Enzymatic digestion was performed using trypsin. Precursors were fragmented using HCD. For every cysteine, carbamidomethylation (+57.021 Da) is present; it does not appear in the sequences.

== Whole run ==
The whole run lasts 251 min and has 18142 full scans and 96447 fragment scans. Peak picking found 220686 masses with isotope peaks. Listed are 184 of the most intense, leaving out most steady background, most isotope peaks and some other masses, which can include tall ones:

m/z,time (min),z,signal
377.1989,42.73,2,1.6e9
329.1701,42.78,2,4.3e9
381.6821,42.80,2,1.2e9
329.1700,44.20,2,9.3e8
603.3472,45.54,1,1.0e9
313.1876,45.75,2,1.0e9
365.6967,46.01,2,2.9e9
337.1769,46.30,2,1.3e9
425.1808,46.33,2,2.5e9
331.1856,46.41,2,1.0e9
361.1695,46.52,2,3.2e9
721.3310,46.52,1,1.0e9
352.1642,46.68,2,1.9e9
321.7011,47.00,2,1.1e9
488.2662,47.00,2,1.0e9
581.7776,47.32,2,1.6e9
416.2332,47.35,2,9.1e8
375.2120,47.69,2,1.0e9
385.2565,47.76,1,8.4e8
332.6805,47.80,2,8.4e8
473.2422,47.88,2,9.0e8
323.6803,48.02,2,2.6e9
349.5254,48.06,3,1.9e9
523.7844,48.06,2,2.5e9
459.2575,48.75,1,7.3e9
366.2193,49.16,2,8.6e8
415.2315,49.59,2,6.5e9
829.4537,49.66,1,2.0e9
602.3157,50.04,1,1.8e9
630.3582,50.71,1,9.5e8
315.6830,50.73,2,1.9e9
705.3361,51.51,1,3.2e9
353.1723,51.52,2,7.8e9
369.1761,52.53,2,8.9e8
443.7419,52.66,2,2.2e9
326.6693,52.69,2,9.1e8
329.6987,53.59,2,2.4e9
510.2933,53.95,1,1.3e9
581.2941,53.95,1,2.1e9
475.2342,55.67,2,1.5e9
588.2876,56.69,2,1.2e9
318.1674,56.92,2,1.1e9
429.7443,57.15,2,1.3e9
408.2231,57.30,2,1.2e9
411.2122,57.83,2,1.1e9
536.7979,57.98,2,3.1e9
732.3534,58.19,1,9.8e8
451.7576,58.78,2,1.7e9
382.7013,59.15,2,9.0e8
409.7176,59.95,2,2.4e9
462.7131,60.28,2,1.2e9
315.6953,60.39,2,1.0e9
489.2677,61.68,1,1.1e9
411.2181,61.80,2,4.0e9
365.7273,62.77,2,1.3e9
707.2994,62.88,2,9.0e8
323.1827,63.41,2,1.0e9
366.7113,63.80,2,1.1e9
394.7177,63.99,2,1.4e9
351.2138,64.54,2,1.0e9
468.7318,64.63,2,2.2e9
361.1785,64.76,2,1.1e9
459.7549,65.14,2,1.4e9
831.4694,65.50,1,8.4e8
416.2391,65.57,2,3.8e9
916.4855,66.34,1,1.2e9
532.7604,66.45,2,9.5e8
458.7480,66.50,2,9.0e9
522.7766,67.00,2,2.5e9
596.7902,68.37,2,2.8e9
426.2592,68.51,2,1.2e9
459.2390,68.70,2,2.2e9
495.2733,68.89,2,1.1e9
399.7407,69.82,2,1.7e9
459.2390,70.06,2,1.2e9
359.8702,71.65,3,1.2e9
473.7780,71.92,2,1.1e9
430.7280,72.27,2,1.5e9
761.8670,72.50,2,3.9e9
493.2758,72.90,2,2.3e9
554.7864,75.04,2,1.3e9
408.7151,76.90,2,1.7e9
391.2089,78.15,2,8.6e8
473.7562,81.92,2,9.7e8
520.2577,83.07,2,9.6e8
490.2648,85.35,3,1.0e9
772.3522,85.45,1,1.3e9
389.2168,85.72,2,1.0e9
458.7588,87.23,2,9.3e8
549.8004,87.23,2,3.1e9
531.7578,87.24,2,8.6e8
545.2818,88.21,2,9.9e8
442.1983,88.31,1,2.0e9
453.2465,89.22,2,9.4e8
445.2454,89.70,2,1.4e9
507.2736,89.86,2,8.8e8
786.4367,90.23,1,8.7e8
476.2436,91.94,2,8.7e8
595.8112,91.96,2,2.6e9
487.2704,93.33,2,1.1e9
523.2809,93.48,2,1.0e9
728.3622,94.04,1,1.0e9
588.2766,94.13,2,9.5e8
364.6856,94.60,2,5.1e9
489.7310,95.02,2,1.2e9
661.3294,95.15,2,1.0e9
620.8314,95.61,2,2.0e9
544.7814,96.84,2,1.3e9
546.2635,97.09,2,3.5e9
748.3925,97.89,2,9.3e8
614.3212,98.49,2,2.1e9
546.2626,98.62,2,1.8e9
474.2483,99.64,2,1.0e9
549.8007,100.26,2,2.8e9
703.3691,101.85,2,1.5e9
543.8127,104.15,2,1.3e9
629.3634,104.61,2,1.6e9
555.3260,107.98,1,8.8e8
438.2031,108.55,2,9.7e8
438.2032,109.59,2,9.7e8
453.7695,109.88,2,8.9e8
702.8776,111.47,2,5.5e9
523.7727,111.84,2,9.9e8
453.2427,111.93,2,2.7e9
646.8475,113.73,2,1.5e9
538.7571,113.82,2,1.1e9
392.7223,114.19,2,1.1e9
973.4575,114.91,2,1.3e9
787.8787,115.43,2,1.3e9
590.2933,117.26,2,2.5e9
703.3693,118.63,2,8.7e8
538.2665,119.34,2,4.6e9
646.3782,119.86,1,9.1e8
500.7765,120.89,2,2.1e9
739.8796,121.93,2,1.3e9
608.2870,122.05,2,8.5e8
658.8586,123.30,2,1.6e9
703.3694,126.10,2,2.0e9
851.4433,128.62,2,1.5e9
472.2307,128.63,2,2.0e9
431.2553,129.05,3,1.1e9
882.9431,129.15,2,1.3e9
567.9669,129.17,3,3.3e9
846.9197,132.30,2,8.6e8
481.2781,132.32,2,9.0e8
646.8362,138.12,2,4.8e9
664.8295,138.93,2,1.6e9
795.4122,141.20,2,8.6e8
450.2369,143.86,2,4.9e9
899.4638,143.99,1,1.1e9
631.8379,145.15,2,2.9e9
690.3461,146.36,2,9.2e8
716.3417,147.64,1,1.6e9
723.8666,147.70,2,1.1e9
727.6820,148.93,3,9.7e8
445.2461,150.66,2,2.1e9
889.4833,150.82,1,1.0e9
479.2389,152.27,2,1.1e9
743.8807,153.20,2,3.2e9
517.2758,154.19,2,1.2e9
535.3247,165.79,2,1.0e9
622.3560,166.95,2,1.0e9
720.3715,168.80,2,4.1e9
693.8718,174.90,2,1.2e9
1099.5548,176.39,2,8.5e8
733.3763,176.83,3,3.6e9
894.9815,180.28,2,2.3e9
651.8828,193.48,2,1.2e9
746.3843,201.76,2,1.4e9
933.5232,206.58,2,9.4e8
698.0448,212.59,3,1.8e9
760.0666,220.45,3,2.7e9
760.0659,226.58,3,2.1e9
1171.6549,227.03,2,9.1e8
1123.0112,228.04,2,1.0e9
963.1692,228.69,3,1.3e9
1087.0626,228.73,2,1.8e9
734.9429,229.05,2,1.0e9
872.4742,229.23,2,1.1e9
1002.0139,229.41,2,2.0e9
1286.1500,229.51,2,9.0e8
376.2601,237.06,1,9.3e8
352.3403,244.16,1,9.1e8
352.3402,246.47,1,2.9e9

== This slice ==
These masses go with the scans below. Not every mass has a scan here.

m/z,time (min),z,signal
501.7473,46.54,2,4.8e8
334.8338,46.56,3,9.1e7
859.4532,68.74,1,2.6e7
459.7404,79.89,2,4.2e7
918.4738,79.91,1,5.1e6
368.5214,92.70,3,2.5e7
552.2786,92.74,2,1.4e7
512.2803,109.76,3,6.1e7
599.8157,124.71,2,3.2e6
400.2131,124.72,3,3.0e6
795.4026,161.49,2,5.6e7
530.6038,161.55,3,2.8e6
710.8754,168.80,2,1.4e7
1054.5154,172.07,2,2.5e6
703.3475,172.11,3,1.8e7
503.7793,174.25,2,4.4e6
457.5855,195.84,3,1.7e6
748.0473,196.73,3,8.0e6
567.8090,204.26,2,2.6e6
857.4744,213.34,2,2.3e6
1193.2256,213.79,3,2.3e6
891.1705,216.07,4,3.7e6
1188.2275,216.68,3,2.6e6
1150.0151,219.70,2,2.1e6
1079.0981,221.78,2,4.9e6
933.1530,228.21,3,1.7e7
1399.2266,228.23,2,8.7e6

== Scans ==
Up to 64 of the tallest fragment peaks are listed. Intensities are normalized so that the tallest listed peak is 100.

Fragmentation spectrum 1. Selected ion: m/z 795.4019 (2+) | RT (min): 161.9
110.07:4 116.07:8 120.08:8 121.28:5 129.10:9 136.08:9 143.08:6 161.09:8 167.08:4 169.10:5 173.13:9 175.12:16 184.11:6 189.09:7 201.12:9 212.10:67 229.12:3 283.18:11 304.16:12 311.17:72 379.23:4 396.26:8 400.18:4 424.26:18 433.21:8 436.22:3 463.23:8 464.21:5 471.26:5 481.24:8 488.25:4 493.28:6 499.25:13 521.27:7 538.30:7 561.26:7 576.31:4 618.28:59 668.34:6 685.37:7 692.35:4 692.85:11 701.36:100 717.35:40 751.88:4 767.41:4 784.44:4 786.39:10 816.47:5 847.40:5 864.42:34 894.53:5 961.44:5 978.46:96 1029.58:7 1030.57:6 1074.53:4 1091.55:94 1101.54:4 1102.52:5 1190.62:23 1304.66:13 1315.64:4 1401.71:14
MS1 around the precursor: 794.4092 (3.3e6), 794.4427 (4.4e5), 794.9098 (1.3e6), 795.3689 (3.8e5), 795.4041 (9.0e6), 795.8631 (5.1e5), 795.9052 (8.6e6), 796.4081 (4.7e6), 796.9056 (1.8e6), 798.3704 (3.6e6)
What each peak is:
  175.12 y1 +R
  304.16 y2 +E
  433.21 y3 +E
  561.26 y4 +Q
  618.28 y5 +G
  717.35 y6 +V
  864.42 y7 +F
  978.46 y8 +N
  1091.55 y9 +I
  1190.62 y10 +V
  1304.66 y11 +N
  1401.71 y12 +P
  701.36 y12++
  751.88 y13++ +T
  189.09 b2 +ST
  400.18 b4 +PN
  499.25 b5 +V
  847.40 y7-NH3
  961.44 y8-NH3
  1074.53 y9-NH3
  692.85 y12-NH3++
  481.24 b5-H2O
  161.09 a2
  471.26 a5
  786.39 parent-H2O++
  184.11 int PN-CO
  212.10 int PN
  311.17 int PNV
  424.26 int PNVI
  538.30 int PNVIN
  685.37 int PNVINF
  120.08 imm F
Possible identities: {"STPNVINFVGQEER": "confident"}

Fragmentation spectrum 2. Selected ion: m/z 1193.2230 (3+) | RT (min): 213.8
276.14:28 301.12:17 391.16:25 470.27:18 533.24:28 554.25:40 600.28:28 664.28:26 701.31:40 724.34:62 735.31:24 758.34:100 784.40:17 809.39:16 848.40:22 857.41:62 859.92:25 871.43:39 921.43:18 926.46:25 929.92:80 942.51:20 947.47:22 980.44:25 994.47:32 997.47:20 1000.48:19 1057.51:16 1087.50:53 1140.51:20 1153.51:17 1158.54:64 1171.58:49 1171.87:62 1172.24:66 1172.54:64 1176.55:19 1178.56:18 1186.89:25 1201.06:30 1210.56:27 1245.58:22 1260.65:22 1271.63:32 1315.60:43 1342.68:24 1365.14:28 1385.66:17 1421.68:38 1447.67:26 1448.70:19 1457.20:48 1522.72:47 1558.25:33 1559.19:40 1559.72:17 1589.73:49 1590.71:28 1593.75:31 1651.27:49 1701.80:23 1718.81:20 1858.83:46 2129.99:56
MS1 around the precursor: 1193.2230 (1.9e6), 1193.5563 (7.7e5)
What each peak is:
  600.28 y4
  701.31 y5 +T
  758.34 y6 +G
  857.41 y7 +V
  1522.72 y28++
  1558.25 y29++ +A
  1593.75 y30++ +A
  1651.27 y31++ +D
  276.14 b2 +M(+15.99)K
  391.16 b3 +D
  533.24 b5 +AA
  1701.80 b32++
  1178.56 b23-NH3++
  1186.89 parent-H2O+++
Possible identities: {"M(+15.99)KDAAIAIANDRN(+0.98)GITPGDCSALMSEVGTYFDR at M+1": "probable", "M(+15.99)KDAAIAIAN(+0.98)DRNGITPGDCSALMSEVGTYFDR at M+1": "unlikely"}

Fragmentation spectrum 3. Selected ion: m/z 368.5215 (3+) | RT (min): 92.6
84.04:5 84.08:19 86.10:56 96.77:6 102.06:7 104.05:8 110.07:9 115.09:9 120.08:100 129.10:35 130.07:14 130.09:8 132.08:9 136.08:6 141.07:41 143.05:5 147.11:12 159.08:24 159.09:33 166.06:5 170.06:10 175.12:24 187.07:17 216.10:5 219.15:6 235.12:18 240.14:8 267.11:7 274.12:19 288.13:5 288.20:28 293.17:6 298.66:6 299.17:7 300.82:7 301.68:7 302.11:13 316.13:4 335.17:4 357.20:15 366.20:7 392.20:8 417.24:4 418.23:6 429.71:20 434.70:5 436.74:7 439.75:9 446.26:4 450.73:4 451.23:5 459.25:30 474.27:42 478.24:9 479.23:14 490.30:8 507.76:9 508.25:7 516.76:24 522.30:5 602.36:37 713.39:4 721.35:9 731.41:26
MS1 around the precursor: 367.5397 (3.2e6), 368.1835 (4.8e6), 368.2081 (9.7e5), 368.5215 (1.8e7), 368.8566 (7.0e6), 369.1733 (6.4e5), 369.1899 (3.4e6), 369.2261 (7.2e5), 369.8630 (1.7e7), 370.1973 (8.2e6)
What each peak is:
  175.12 y1 +R
  288.20 y2 +I
  417.24 y3 +E
  474.27 y4 +G
  602.36 y5 +K
  301.68 y5++
  731.41 y6 +E
  366.20 y6++
  459.25 y7++ +W
  516.76 y8++ +D
  187.07 b2 +AD
  293.17 y5-NH3++
  713.39 y6-H2O
  357.20 y6-H2O++
  450.73 y7-NH3++
  507.76 y8-H2O++
  508.25 y8-NH3++
  159.08 a2
  274.12 int DW-CO
  288.13 int WE-CO
  302.11 int DW
  316.13 int WE
  84.04 imm E-H2O
  84.08 imm K-NH3
  86.10 imm L/I
  102.06 imm E
  159.09 imm W
Possible identities: {"ADWEKGEIR": "confident"}

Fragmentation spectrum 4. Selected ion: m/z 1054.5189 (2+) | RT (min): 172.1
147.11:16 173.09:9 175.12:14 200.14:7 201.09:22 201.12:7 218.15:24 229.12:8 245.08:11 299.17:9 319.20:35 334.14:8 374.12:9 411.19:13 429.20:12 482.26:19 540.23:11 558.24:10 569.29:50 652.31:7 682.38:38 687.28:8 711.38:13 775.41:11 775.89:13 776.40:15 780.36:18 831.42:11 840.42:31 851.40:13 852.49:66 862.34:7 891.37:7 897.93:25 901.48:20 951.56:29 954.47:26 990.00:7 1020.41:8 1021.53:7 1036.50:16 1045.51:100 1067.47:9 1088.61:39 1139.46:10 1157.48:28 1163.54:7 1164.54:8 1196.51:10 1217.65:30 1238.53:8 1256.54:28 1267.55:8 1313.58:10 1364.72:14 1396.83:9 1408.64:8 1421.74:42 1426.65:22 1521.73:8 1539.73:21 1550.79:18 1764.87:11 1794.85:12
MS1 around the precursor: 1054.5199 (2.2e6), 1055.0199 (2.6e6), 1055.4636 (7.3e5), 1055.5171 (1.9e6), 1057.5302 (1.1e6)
What each peak is:
  147.11 y1 +K
  218.15 y2 +A
  319.20 y3 +T
  482.26 y4 +Y
  569.29 y5 +S
  682.38 y6 +I
  852.49 y8 +GI
  951.56 y9 +V
  1088.61 y10 +H
  1217.65 y11 +E
  1364.72 y12 +F
  1421.74 y13 +G
  711.38 y13++
  1550.79 y14 +E
  775.89 y14++
  840.42 y15++ +E
  1794.85 y16 +D
  897.93 y16++
  954.47 y17++ +L
  990.00 y18++ +A
  201.09 b2 +EA
  429.20 b4 +LD
  558.24 b5 +E
  687.28 b6 +E
  891.37 b8 +GF
  1020.41 b9 +E
  1157.48 b10 +H
  1256.54 b11 +V
  1313.58 b12 +G
  1426.65 b13 +I
  1539.73 b14 +I
  200.14 y2-H2O
  201.12 y2-NH3
  831.42 y15-H2O++
  411.19 b4-H2O
  540.23 b5-H2O
  1139.46 b10-H2O
  1238.53 b11-H2O
  1408.64 b13-H2O
  1521.73 b14-H2O
  173.09 a2
  1045.51 parent-H2O++
  229.12 int LD
  245.08 int DE
  334.14 int EGF
  374.12 int DEE
Possible identities: {"EALDEEGFEHVGIISYTAK": "confident"}

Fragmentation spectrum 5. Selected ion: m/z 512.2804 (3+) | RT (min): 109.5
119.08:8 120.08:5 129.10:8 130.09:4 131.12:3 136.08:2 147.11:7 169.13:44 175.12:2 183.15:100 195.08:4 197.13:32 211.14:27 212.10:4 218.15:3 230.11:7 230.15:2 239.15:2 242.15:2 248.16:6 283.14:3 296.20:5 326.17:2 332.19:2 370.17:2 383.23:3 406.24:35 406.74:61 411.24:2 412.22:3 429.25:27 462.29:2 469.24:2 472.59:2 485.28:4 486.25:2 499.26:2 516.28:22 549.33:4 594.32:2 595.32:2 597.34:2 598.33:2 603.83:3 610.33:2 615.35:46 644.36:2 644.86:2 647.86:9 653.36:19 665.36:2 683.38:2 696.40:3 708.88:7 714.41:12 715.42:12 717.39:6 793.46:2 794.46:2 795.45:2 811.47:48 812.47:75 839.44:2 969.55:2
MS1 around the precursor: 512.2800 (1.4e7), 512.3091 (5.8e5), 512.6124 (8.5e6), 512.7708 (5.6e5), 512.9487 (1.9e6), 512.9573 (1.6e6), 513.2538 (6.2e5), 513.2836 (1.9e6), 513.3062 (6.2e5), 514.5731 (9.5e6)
What each peak is:
  147.11 y1 +K
  248.16 y2 +T
  462.29 y4 +TL
  549.33 y5 +S
  696.40 y6 +F
  603.83 y10++
  653.36 y11++ +V
  717.39 y12++ +Q
  230.11 b2 +TQ
  485.28 b4 +VR
  839.44 b7 +PEQ
  129.10 y1-H2O
  130.09 y1-NH3
  230.15 y2-H2O
  595.32 y10-NH3++
  644.36 y11-H2O++
  644.86 y11-NH3++
  708.88 y12-NH3++
  212.10 b2-H2O
  120.08 imm F
Possible identities: {"TQVRPEQFSTLTK": "probable"}

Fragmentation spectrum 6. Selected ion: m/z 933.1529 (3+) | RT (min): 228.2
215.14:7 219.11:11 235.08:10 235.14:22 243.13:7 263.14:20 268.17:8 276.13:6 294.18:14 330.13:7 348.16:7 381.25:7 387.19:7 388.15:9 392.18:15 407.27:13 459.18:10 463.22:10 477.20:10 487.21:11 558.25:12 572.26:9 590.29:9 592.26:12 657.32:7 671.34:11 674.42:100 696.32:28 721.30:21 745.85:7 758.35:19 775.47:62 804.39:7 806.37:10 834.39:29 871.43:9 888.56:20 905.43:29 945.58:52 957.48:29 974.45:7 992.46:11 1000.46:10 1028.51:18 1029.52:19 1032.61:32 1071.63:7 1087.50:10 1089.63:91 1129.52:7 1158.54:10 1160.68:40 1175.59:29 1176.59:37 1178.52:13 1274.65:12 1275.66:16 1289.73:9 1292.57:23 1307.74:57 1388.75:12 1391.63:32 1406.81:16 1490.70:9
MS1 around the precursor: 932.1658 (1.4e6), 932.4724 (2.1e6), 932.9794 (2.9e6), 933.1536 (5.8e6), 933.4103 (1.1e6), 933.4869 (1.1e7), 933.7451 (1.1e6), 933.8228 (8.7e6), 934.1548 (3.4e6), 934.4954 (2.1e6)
What each peak is:
  294.18 y2 +FK
  407.27 y3 +L
  674.42 y6 +PGL
  775.47 y7 +T
  888.56 y8 +I
  945.58 y9 +G
  1032.61 y10 +S
  1089.63 y11 +G
  1160.68 y12 +A
  1307.74 y13 +F
  1406.81 y14 +V
  263.14 b2 +VY
  392.18 b3 +E
  463.22 b4 +A
  592.26 b5 +E
  721.30 b6 +E
  834.39 b7 +L
  905.43 b8 +A
  992.46 b9 +S
  1178.52 b11 +GE
  1292.57 b12 +N
  1391.63 b13 +V
  1490.70 b14 +V
  1289.73 y13-H2O
  974.45 b9-H2O
  235.14 a2
  215.14 int IT
  219.11 int FA
  243.13 int EL
  268.17 int PGL
  276.13 int FAG
  330.13 int EAE
  381.25 int PGLL
  388.15 int SGEN
  459.18 int EAEE
Possible identities: {"VYEAEELASGENVVFAGSGITPGLLFK": "confident"}

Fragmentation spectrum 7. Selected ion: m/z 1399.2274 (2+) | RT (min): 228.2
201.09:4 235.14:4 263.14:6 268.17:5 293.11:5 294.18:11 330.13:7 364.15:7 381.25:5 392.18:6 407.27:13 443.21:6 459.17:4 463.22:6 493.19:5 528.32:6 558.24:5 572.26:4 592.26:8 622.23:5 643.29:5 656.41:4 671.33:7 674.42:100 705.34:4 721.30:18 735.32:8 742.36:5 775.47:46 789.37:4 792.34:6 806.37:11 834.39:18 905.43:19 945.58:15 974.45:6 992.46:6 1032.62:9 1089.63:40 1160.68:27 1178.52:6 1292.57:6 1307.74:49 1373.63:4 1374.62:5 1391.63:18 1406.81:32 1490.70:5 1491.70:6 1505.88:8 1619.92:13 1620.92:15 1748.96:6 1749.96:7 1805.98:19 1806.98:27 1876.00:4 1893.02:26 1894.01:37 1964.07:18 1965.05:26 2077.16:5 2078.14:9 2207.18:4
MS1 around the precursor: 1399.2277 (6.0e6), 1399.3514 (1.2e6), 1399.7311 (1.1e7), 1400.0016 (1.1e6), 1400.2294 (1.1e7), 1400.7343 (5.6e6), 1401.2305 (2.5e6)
The same neutral mass as scan 6, in a different charge state and at about the same time. Recurring here: that scan's y3, y6, y7, y9, y11, y12, y13 and y14.
What each peak is:
  294.18 y2 +FK
  407.27 y3 +L
  674.42 y6 +PGL
  775.47 y7 +T
  945.58 y9 +GI
  1089.63 y11 +GS
  1160.68 y12 +A
  1307.74 y13 +F
  1406.81 y14 +V
  1505.88 y15 +V
  1619.92 y16 +N
  1748.96 y17 +E
  1805.98 y18 +G
  1893.02 y19 +S
  1964.07 y20 +A
  263.14 b2 +VY
  392.18 b3 +E
  463.22 b4 +A
  592.26 b5 +E
  721.30 b6 +E
  834.39 b7 +L
  905.43 b8 +A
  992.46 b9 +S
  1178.52 b11 +GE
  1292.57 b12 +N
  1391.63 b13 +V
  1490.70 b14 +V
  1876.00 y19-NH3
  974.45 b9-H2O
  1373.63 b13-H2O
  235.14 a2
  201.09 int EA
  268.17 int PGL
  293.11 int YE
  330.13 int EAE
  364.15 int YEA
  381.25 int PGLL
  443.21 int AEEL
  459.17 int EAEE
  493.19 int YEAE
  528.32 int PGLLF
  1374.62 b13-H2O isotope
  1491.70 b14 isotope
  1620.92 y16 isotope
  1749.96 y17 isotope
  1806.98 y18 isotope
  1894.01 y19 isotope
Possible identities: {"VYEAEELASGENVVFAGSGITPGLLFK": "confident"}

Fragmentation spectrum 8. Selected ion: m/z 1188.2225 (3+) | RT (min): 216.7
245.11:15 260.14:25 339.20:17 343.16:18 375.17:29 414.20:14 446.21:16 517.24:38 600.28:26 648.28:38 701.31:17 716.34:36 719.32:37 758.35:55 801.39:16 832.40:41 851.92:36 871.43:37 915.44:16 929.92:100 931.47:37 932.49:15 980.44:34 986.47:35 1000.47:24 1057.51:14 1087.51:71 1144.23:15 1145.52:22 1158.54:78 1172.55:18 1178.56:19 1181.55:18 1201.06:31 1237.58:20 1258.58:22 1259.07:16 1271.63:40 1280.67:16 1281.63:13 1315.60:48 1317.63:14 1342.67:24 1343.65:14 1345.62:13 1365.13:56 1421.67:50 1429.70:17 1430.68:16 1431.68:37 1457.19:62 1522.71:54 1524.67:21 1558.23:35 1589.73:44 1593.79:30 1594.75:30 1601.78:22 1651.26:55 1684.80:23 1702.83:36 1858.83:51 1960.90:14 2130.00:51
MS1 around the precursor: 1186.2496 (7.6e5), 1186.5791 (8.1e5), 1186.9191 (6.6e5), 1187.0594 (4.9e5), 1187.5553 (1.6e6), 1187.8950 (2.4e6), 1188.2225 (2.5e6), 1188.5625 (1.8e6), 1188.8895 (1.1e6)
What each peak is:
  600.28 y4
  758.35 y6 +GT
  1317.63 y11
  1522.71 y28++
  1558.23 y29++ +A
  1651.26 y31++ +DA
  260.14 b2 +MK
  375.17 b3 +D
  446.21 b4 +A
  517.24 b5 +A
  1421.67 b28-H2O++
  1181.55 parent-H2O+++
  414.20 int IAND
Possible identities: {"MKDAAIAIANDRN(+0.98)GITPGDCSALMSEVGTYFDR at M+2": "likely", "MKDAAIAIAN(+0.98)DRNGITPGDCSALMSEVGTYFDR at M+2": "unlikely"}

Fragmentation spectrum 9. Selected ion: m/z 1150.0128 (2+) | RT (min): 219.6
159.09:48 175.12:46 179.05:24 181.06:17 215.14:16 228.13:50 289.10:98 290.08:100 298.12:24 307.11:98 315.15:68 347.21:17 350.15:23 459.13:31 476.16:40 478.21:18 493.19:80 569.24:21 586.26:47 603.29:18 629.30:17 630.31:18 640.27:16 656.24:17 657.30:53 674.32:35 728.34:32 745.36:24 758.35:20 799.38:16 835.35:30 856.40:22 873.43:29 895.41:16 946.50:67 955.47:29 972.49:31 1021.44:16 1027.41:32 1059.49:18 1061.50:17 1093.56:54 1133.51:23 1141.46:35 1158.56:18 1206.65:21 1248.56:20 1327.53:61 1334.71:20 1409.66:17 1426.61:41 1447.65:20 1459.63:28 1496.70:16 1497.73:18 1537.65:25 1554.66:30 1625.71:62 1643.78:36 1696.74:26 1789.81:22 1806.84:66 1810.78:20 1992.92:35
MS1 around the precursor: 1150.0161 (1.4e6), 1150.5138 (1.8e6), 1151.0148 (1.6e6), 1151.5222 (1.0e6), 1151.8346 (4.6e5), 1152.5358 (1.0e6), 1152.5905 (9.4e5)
What each peak is:
  179.05 y1 +C
  307.11 y2 +Q
  493.19 y3 +W
  1027.41 y7
  1141.46 y8 +N
  1327.53 y9 +W
  1426.61 y10 +V
  1554.66 y11 +Q
  1625.71 y12 +A
  1696.74 y13 +A
  1810.78 y14 +N
  228.13 b3 +AGV
  603.29 b6 +FNN
  674.32 b7 +A
  745.36 b8 +A
  873.43 b9 +Q
  972.49 b10 +V
  1158.56 b11 +W
  1496.70 b14 +NHS
  1643.78 b15 +F
  1806.84 b16 +Y
  1992.92 b17 +W
  289.10 y2-H2O
  290.08 y2-NH3
  476.16 y3-NH3
  1537.65 y11-NH3
  586.26 b6-NH3
  657.30 b7-NH3
  728.34 b8-NH3
  856.40 b9-NH3
  955.47 b10-NH3
  1789.81 b16-NH3
  895.41 b16-NH3++
  315.15 int WQ
  350.15 int YW
  478.21 int YWQ
  159.09 imm W
Possible identities: {"AGVFNNAAQVWNHSFYWQC": "confident"}

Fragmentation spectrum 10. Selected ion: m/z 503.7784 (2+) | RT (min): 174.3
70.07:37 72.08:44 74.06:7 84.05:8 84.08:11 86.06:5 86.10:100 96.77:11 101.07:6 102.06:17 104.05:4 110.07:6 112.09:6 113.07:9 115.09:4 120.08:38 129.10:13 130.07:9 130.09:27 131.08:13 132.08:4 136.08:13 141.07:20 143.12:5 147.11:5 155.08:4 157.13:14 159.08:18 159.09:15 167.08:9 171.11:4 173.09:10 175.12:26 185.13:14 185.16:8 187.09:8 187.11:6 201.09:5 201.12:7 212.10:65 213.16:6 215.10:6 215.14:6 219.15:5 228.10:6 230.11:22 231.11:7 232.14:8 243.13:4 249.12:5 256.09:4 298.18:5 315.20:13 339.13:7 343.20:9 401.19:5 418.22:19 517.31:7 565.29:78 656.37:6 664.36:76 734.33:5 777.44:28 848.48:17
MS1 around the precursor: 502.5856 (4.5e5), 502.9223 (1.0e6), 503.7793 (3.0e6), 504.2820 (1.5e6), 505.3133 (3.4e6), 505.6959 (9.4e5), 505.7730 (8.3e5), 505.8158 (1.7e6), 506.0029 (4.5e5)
What each peak is:
  175.12 y1 +R
  232.14 y2 +G
  418.22 y3 +W
  565.29 y4 +F
  664.36 y5 +V
  777.44 y6 +L
  848.48 y7 +A
  159.08 b2 +GT
  230.11 b3 +A
  343.20 b4 +L
  401.19 y3-NH3
  141.07 b2-H2O
  212.10 b3-H2O
  131.08 a2
  315.20 a4
  155.08 int TA-H2O
  157.13 int AL-CO
  173.09 int TA
  185.13 int AL
  185.16 int LV-CO
  213.16 int LV
  72.08 imm V
  74.06 imm T
  86.10 imm L/I
  112.09 imm R-NH3
  120.08 imm F
  159.09 imm W
Possible identities: {"GTALVFWGR": "confident"}

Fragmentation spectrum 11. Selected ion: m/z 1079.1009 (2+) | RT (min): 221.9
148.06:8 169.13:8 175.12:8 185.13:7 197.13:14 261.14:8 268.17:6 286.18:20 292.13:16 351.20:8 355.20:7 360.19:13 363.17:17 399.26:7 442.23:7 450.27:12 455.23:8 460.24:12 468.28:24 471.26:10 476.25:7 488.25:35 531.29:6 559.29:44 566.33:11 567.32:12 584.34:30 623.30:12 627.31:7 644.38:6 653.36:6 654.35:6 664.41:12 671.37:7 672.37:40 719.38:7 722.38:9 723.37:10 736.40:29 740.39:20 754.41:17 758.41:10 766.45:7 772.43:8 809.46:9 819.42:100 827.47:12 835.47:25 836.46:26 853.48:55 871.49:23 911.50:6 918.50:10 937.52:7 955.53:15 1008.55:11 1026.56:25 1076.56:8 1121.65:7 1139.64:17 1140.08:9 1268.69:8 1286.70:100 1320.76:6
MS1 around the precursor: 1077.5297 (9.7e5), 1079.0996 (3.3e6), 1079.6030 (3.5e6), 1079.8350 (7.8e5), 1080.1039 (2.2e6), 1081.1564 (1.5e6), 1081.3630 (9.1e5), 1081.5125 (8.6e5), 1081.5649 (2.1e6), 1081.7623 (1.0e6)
What each peak is:
  148.06 y1 +E
  261.14 y2 +L
  460.24 y4 +QA
  623.30 y5 +Y
  819.42 y7 +PV
  918.50 y8 +V
  1076.56 y10 +GT
  1286.70 y12 +PI
  286.18 b3 +TAI
  399.26 b4 +I
  584.34 b6 +NA
  671.37 b7 +S
  772.43 b8 +T
  871.49 b9 +V
  442.23 y4-H2O
  1268.69 y12-H2O
  268.17 b3-H2O
  566.33 b6-H2O
  567.32 b6-NH3
  653.36 b7-H2O
  754.41 b8-H2O
  853.48 b9-H2O
  1320.76 b14-H2O
  169.13 int VP-CO
  185.13 int AI
  197.13 int VP
  292.13 int YQ
  355.20 int GTVP
  360.19 int PVY
  363.17 int YQA
  468.28 int PIGTV
  476.25 int YQAL
  488.25 int PVYQ
  559.29 int PVYQA
  672.37 int PVYQAL
Possible identities: {"TAIINASTVPIGTVPVYQALE": "confident"}

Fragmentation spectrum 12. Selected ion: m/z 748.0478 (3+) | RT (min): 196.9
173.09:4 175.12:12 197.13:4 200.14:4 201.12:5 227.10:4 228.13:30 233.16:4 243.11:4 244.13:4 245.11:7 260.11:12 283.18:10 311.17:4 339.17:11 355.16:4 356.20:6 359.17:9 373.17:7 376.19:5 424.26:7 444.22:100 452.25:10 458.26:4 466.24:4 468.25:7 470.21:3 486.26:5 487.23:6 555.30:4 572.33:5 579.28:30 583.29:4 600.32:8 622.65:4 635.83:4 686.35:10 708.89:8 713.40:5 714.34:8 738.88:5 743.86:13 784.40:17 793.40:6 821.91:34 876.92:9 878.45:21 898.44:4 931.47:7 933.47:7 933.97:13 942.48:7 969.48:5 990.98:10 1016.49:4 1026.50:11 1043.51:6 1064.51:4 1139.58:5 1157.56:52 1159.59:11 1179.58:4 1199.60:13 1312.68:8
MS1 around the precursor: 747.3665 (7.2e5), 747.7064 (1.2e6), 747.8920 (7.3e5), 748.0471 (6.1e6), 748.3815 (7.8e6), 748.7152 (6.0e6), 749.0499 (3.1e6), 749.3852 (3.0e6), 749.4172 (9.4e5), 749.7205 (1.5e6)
What each peak is:
  175.12 y1 +R
  444.22 y4 +PGD
  784.40 y7 +PKD
  931.47 y8 +F
  466.24 y8++
  1157.56 y10 +PE
  579.28 y10++
  635.83 y11++ +L
  686.35 y12++ +T
  743.86 y13++ +D
  793.40 y14++ +V
  821.91 y15++ +G
  878.45 y16++ +L
  942.48 y17++ +Q
  228.13 b3 +AGV
  359.17 b4 +M
  487.23 b5 +Q
  600.32 b6 +L
  933.47 y17-H2O++
  933.97 y17-NH3++
  470.21 b5-NH3
  583.29 b6-NH3
  200.14 a3
  572.33 a6
  227.10 int PE
  244.13 int KD
  260.11 int MQ
  373.17 int GVDT
  714.34 int PEFPKD
Possible identities: {"AGVMQLGVDTLPEFPKDPGDR": "confident"}

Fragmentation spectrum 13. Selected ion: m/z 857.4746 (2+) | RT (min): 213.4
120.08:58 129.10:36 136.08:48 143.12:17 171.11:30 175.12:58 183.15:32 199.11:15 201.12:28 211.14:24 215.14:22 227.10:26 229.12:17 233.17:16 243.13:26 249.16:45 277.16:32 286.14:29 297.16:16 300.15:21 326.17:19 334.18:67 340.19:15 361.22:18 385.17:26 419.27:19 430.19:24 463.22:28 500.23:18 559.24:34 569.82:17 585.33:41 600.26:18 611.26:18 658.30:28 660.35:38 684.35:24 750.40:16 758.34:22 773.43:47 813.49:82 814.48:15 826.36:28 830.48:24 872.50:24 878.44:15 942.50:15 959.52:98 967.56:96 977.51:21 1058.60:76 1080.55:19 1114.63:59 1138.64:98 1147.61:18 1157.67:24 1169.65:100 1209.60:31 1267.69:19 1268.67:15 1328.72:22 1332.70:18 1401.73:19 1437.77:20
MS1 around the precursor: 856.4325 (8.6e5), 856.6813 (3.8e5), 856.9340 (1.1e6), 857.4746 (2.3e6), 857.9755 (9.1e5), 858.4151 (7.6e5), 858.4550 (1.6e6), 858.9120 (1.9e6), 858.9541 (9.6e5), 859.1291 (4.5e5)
What each peak is:
  175.12 y1 +R
  967.56 y9
  1114.63 y10 +F
  1328.72 y12 +DV
  286.14 b3 +GDI
  500.23 b5 +VD
  942.50 b9
  120.08 imm F
Possible identities: {"GDIVDVFPVSAELPVR at M+1": "likely"}

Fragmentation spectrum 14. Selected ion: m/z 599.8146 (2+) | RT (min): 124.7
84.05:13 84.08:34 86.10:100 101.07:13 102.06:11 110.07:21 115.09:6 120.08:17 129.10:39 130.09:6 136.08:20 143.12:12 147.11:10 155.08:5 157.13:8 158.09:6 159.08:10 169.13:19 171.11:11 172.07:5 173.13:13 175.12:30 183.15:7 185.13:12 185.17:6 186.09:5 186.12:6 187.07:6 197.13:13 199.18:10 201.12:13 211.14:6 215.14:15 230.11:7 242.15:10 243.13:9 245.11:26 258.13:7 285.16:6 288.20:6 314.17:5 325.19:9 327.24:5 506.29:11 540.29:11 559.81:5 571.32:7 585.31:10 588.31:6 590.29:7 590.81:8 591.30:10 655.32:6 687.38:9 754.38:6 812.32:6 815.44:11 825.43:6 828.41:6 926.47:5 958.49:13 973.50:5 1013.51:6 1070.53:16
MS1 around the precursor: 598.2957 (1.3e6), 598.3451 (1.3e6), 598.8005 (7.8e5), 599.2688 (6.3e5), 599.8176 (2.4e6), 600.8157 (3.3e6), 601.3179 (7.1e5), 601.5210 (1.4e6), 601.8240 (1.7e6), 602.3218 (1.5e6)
What each peak is:
  175.12 y1 +R
  540.29 y4 +FAF
  655.32 y5 +D
  754.38 y6 +V
  825.43 y7 +A
  926.47 y8 +T
  1013.51 y9 +S
  1070.53 y10 +G
  186.12 b2 +KG
  158.09 y1-NH3
  590.81 parent-H2O++
  591.30 parent-NH3++
  84.08 imm K-NH3
  120.08 imm F
Possible identities: {"KGSTAVDFAFR": "confident"}

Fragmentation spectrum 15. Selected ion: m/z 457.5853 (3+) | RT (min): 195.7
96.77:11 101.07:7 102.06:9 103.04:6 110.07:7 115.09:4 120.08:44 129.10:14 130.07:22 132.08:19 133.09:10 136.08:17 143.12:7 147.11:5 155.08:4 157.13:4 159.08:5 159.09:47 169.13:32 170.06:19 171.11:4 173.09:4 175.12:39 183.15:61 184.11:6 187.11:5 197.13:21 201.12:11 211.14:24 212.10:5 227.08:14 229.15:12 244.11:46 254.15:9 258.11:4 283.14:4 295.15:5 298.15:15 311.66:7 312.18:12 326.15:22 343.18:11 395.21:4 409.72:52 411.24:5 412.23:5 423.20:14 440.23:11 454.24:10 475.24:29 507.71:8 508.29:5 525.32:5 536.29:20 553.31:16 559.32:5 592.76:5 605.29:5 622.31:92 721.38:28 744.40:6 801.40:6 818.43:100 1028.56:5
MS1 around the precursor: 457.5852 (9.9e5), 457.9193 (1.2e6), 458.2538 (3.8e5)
What each peak is:
  175.12 y1 +R
  312.18 y2 +H
  475.24 y3 +Y
  622.31 y4 +F
  311.66 y4++
  721.38 y5 +V
  818.43 y6 +P
  409.72 y6++
  1028.56 y8 +PI
  244.11 b2 +WG
  343.18 b3 +V
  440.23 b4 +P
  553.31 b5 +I
  295.15 y2-NH3
  801.40 y6-NH3
  412.23 a4
  525.32 a5
  169.13 int VP-CO
  183.15 int PI-CO
  197.13 int VP
  211.14 int PI
  254.15 int GVP
  110.07 imm H
  120.08 imm F
  136.08 imm Y
  159.09 imm W
Possible identities: {"WGVPIPVFYHR": "confident"}

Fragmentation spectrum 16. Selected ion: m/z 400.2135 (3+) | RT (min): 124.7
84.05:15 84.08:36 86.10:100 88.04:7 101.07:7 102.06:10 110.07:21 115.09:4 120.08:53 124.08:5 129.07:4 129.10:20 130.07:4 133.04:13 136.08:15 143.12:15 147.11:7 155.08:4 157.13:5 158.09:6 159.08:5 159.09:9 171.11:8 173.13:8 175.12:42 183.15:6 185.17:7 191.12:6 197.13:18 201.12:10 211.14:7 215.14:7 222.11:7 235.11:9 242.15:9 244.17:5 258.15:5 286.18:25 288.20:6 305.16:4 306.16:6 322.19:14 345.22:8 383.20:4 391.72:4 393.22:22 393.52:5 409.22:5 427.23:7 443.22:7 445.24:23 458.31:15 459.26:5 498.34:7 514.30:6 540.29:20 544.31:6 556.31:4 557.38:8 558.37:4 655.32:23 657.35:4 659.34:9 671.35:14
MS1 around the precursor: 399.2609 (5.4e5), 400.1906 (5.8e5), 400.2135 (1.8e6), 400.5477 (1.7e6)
The same neutral mass as scan 14, in a different charge state and at about the same time. Recurring here: that scan's y1, y4 and y5.
What each peak is:
  175.12 y1 +R
  322.19 y2 +F
  393.22 y3 +A
  540.29 y4 +F
  655.32 y5 +D
  445.24 b5
  544.31 b6 +V
  659.34 b7 +D
  158.09 y1-NH3
  305.16 y2-NH3
  427.23 b5-H2O
  84.08 imm K-NH3
  88.04 imm D
  120.08 imm F
Possible identities: {"KGSTAVDFAFR": "confident"}

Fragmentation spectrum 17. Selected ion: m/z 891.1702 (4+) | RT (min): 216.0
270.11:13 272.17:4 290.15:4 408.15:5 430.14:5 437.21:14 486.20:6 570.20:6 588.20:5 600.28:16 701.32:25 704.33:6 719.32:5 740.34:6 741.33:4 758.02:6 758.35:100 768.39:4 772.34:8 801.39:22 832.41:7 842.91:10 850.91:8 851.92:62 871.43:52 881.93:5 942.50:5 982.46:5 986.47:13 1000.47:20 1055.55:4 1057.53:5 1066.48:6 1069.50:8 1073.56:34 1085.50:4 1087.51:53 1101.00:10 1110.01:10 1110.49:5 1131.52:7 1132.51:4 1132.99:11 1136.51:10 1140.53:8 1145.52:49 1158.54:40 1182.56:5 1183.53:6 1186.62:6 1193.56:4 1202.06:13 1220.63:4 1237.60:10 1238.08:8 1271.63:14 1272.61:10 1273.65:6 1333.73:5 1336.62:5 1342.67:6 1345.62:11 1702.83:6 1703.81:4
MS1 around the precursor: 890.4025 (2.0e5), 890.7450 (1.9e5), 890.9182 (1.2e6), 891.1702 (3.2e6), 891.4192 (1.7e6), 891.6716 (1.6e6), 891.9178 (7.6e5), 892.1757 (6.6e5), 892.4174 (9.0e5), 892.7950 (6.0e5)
What each peak is:
  290.15 y2 +DR
  437.21 y3 +F
  600.28 y4 +Y
  701.32 y5 +T
  758.35 y6 +G
  986.47 y8 +EV
  740.34 y6-H2O
  741.33 y6-NH3
  270.11 int PGD
  430.14 int PGDC
  588.20 int PGDCSA
Possible identities: {"MKDAAIAIANDRN(+0.98)GITPGDCSALMSEVGTYFDR at M+1": "possible", "MKDAAIAIAN(+0.98)DRNGITPGDCSALMSEVGTYFDR at M+1": "unlikely"}

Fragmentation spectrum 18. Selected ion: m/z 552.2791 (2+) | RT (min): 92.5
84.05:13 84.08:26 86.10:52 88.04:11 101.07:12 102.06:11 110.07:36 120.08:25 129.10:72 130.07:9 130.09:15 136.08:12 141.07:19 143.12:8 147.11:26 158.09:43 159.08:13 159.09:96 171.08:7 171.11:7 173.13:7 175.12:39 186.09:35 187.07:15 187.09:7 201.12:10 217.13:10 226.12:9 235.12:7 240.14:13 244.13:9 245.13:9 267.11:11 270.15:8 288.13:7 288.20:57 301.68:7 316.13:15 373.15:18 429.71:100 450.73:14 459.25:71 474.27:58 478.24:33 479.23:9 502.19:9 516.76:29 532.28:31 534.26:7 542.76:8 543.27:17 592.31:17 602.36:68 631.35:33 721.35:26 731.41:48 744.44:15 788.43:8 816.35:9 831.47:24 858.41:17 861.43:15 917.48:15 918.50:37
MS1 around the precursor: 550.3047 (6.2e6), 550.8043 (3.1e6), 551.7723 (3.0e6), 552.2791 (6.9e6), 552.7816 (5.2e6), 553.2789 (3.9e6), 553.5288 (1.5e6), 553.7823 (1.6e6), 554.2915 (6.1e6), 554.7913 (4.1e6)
The same neutral mass as scan 3, in a different charge state and at about the same time. Shared peaks include that scan's y1, y2, y4, y5, y5++, y6, y7++ and y8++.
What each peak is:
  175.12 y1 +R
  288.20 y2 +I
  474.27 y4 +GE
  602.36 y5 +K
  301.68 y5++
  731.41 y6 +E
  917.48 y7 +W
  459.25 y7++
  516.76 y8++ +D
  187.07 b2 +AD
  373.15 b3 +W
  502.19 b4 +E
  816.35 b7 +KGE
  158.09 y1-NH3
  450.73 y7-NH3++
  159.08 a2
  543.27 parent-H2O++
  288.13 int WE-CO
  316.13 int WE
  84.05 imm E-H2O
  84.08 imm K-NH3
  86.10 imm L/I
  88.04 imm D
  102.06 imm E
  159.09 imm W
Possible identities: {"ADWEKGEIR": "confident"}

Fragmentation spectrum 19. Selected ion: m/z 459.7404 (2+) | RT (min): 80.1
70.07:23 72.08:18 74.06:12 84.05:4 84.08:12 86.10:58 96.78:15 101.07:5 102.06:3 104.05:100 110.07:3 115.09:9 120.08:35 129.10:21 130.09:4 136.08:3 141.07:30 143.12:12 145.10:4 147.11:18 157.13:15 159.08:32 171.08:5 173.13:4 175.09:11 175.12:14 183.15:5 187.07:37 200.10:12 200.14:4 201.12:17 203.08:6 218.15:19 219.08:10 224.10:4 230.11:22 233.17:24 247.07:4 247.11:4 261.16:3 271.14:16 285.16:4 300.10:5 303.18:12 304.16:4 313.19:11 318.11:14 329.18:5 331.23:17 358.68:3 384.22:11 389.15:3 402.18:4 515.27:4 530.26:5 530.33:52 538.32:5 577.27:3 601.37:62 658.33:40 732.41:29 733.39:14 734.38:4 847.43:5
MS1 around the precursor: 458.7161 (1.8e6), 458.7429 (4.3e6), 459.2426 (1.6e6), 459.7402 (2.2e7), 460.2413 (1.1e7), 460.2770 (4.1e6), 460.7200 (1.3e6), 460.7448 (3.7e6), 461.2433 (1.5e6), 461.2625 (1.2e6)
What each peak is:
  147.11 y1 +K
  218.15 y2 +A
  331.23 y3 +I
  530.33 y5 +AQ
  601.37 y6 +A
  732.41 y7 +M
  847.43 y8 +D
  187.07 b2 +AD
  318.11 b3 +M
  389.15 b4 +A
  129.10 y1-H2O
  130.09 y1-NH3
  200.14 y2-H2O
  201.12 y2-NH3
  300.10 b3-H2O
  159.08 a2
  175.09 int MA-CO
  200.10 int AQ
  203.08 int MA
  219.08 int DM-CO
  247.07 int DM
  271.14 int AAQ
  313.19 int AQI
  384.22 int AAQI
  402.18 int MAAQ
  84.05 imm Q-NH3
  84.08 imm K-NH3
  86.10 imm L/I
  101.07 imm Q
  104.05 imm M
Possible identities: {"ADMAAQIAK": "confident"}

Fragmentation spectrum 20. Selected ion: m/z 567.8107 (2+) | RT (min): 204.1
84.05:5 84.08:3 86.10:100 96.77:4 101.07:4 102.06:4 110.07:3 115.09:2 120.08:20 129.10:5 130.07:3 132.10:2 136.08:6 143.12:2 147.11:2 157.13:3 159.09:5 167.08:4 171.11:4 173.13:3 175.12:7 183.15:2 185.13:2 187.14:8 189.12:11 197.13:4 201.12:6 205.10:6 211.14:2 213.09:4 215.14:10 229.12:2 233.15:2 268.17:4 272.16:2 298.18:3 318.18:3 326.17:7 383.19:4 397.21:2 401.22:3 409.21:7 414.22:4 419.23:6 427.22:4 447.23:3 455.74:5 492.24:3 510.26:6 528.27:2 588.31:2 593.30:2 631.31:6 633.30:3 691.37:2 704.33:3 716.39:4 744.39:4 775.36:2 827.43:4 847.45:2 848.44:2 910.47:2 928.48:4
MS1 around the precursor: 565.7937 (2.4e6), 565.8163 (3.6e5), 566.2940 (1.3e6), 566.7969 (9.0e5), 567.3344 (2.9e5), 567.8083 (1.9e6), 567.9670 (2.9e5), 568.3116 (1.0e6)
What each peak is:
  189.12 y2 +LG
  716.39 y7
  205.10 b2 +FG
  318.18 b3 +I
  419.23 b4 +T
  631.31 b6 +PD
  744.39 b7 +L
  171.11 y2-H2O
  272.16 y3-H2O
  401.22 b4-H2O
  827.43 b8-H2O
  928.48 b9-H2O
  187.14 int IT-CO
  197.13 int IT-H2O
  201.12 int DL-CO
  213.09 int PD
  215.14 int IT
  229.12 int DL
  326.17 int PDL
  427.22 int ITPD
  528.27 int PDLTT
  86.10 imm L/I
  120.08 imm F
Possible identities: {"FGITPDLTTLG": "confident"}

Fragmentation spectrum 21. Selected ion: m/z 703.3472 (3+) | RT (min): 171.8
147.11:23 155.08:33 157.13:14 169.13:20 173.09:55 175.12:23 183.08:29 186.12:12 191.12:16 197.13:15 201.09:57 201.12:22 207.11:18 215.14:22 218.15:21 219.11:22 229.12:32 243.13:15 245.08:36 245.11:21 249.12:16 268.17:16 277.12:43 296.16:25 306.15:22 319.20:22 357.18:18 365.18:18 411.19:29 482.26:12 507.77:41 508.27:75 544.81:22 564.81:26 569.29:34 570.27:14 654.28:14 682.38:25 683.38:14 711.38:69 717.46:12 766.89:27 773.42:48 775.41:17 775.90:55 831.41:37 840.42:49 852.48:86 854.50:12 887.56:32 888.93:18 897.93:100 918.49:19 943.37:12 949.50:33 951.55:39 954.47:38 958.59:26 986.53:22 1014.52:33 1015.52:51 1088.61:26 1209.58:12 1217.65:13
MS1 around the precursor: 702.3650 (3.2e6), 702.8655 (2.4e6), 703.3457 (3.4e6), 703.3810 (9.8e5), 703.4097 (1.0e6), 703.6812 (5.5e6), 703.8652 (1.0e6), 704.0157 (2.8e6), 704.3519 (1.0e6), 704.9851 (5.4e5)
Same neutral mass as scan 4, at another charge and at about the same time. Recurring here: that scan's y9, y10, y11, y13++, y14++, y15++, y16++ and y17++.
What each peak is:
  147.11 y1 +K
  218.15 y2 +A
  319.20 y3 +T
  482.26 y4 +Y
  569.29 y5 +S
  682.38 y6 +I
  852.48 y8 +GI
  951.55 y9 +V
  1088.61 y10 +H
  544.81 y10++
  1217.65 y11 +E
  711.38 y13++ +GF
  775.90 y14++ +E
  840.42 y15++ +E
  897.93 y16++ +D
  954.47 y17++ +L
  201.09 b2 +EA
  201.12 y2-NH3
  766.89 y14-H2O++
  831.41 y15-H2O++
  888.93 y16-H2O++
  183.08 b2-H2O
  296.16 b3-H2O
  411.19 b4-H2O
  173.09 a2
  229.12 int LD
  245.08 int DE
  249.12 int FE-CO
  277.12 int FE
Possible identities: {"EALDEEGFEHVGIISYTAK": "confident"}

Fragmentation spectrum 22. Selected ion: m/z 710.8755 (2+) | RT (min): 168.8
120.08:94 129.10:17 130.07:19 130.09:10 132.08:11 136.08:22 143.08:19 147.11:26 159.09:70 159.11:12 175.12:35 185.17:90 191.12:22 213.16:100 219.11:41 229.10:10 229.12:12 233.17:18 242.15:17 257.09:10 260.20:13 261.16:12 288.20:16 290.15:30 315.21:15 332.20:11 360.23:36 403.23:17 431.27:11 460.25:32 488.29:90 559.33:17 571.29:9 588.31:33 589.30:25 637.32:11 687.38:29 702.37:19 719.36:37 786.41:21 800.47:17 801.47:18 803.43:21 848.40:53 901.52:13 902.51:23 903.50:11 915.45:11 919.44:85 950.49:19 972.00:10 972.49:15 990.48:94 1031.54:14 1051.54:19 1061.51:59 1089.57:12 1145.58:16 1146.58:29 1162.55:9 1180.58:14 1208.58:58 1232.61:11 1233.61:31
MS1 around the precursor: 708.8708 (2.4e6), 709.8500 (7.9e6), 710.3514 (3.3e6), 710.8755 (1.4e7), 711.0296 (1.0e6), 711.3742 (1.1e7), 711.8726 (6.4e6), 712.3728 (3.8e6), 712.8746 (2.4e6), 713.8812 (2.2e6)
What each peak is:
  147.11 y1 +K
  260.20 y2 +I
  488.29 y4 +PM
  559.33 y5 +A
  719.36 y6 +C
  848.40 y7 +E
  919.44 y8 +A
  990.48 y9 +A
  1061.51 y10 +A
  1208.58 y11 +F
  213.16 b2 +VL
  360.23 b3 +F
  431.27 b4 +A
  129.10 y1-H2O
  130.09 y1-NH3
  185.17 a2
  143.08 int AA
  191.12 int FA-CO
  219.11 int FA
  229.10 int PM
  233.17 int LF-CO
  261.16 int LF
  290.15 int FAA
  332.20 int LFA
  120.08 imm F
Possible identities: {"VLFAAAECAPMIK": "confident"}

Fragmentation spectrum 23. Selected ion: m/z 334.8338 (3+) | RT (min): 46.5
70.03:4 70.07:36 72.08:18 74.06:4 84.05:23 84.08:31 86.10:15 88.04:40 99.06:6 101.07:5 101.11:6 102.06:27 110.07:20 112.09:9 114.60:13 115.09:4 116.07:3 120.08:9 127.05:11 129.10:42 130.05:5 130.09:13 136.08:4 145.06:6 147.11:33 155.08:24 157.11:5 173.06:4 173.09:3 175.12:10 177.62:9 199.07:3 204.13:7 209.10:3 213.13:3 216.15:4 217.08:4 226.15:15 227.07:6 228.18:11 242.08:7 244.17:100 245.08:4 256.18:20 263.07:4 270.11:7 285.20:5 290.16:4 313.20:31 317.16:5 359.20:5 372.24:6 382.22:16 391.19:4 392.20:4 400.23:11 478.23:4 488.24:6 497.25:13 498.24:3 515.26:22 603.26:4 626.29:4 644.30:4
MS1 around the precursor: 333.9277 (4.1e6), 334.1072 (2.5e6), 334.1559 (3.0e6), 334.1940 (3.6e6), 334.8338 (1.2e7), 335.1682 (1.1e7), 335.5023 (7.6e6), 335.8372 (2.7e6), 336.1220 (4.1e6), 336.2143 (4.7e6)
What each peak is:
  147.11 y1 +K
  74.06 y1++
  244.17 y2 +P
  359.20 y3 +D
  488.24 y4 +E
  603.26 y5 +D
  256.18 b2 +RV
  313.20 b3 +G
  400.23 b4 +S
  515.26 b5 +D
  644.30 b6 +E
  129.10 y1-H2O
  130.09 y1-NH3
  226.15 y2-H2O
  120.08 b2-NH3++
  382.22 b4-H2O
  497.25 b5-H2O
  626.29 b6-H2O
  228.18 a2
  285.20 a3
  372.24 a4
  127.05 int GS-H2O
  145.06 int GS
  217.08 int DE-CO
  227.07 int DE-H2O
  245.08 int DE
  70.07 imm P
  72.08 imm V
  84.05 imm E-H2O
  84.08 imm K-NH3
  88.04 imm D
  101.11 imm K
  102.06 imm E
  112.09 imm R-NH3
Possible identities: {"RVGSDEDPK": "confident"}

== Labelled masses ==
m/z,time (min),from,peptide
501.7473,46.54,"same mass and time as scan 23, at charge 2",RVGSDEDPK
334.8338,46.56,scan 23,RVGSDEDPK
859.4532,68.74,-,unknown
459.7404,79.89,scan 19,ADMAAQIAK
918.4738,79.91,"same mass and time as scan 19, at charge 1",ADMAAQIAK
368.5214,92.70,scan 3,ADWEKGEIR
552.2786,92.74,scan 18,ADWEKGEIR
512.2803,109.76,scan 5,TQVRPEQFSTLTK
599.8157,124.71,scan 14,KGSTAVDFAFR
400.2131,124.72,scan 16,KGSTAVDFAFR
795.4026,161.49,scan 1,STPNVINFVGQEER
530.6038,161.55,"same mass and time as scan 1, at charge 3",STPNVINFVGQEER
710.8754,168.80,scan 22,VLFAAAECAPMIK
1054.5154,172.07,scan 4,EALDEEGFEHVGIISYTAK
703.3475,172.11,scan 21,EALDEEGFEHVGIISYTAK
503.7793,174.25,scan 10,GTALVFWGR
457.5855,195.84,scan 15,WGVPIPVFYHR
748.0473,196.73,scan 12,AGVMQLGVDTLPEFPKDPGDR
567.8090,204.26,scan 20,FGITPDLTTLG
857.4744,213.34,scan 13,GDIVDVFPVSAELPVR at M+1 (uncertain)
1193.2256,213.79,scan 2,M(+15.99)KDAAIAIANDRN(+0.98)GITPGDCSALMSEVGTYFDR at M+1
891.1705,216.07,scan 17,MKDAAIAIANDRN(+0.98)GITPGDCSALMSEVGTYFDR at M+1 (only a guess)
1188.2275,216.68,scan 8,MKDAAIAIANDRN(+0.98)GITPGDCSALMSEVGTYFDR at M+2 (uncertain)
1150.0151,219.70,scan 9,AGVFNNAAQVWNHSFYWQC
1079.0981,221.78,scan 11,TAIINASTVPIGTVPVYQALE
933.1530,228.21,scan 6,VYEAEELASGENVVFAGSGITPGLLFK
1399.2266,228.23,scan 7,VYEAEELASGENVVFAGSGITPGLLFK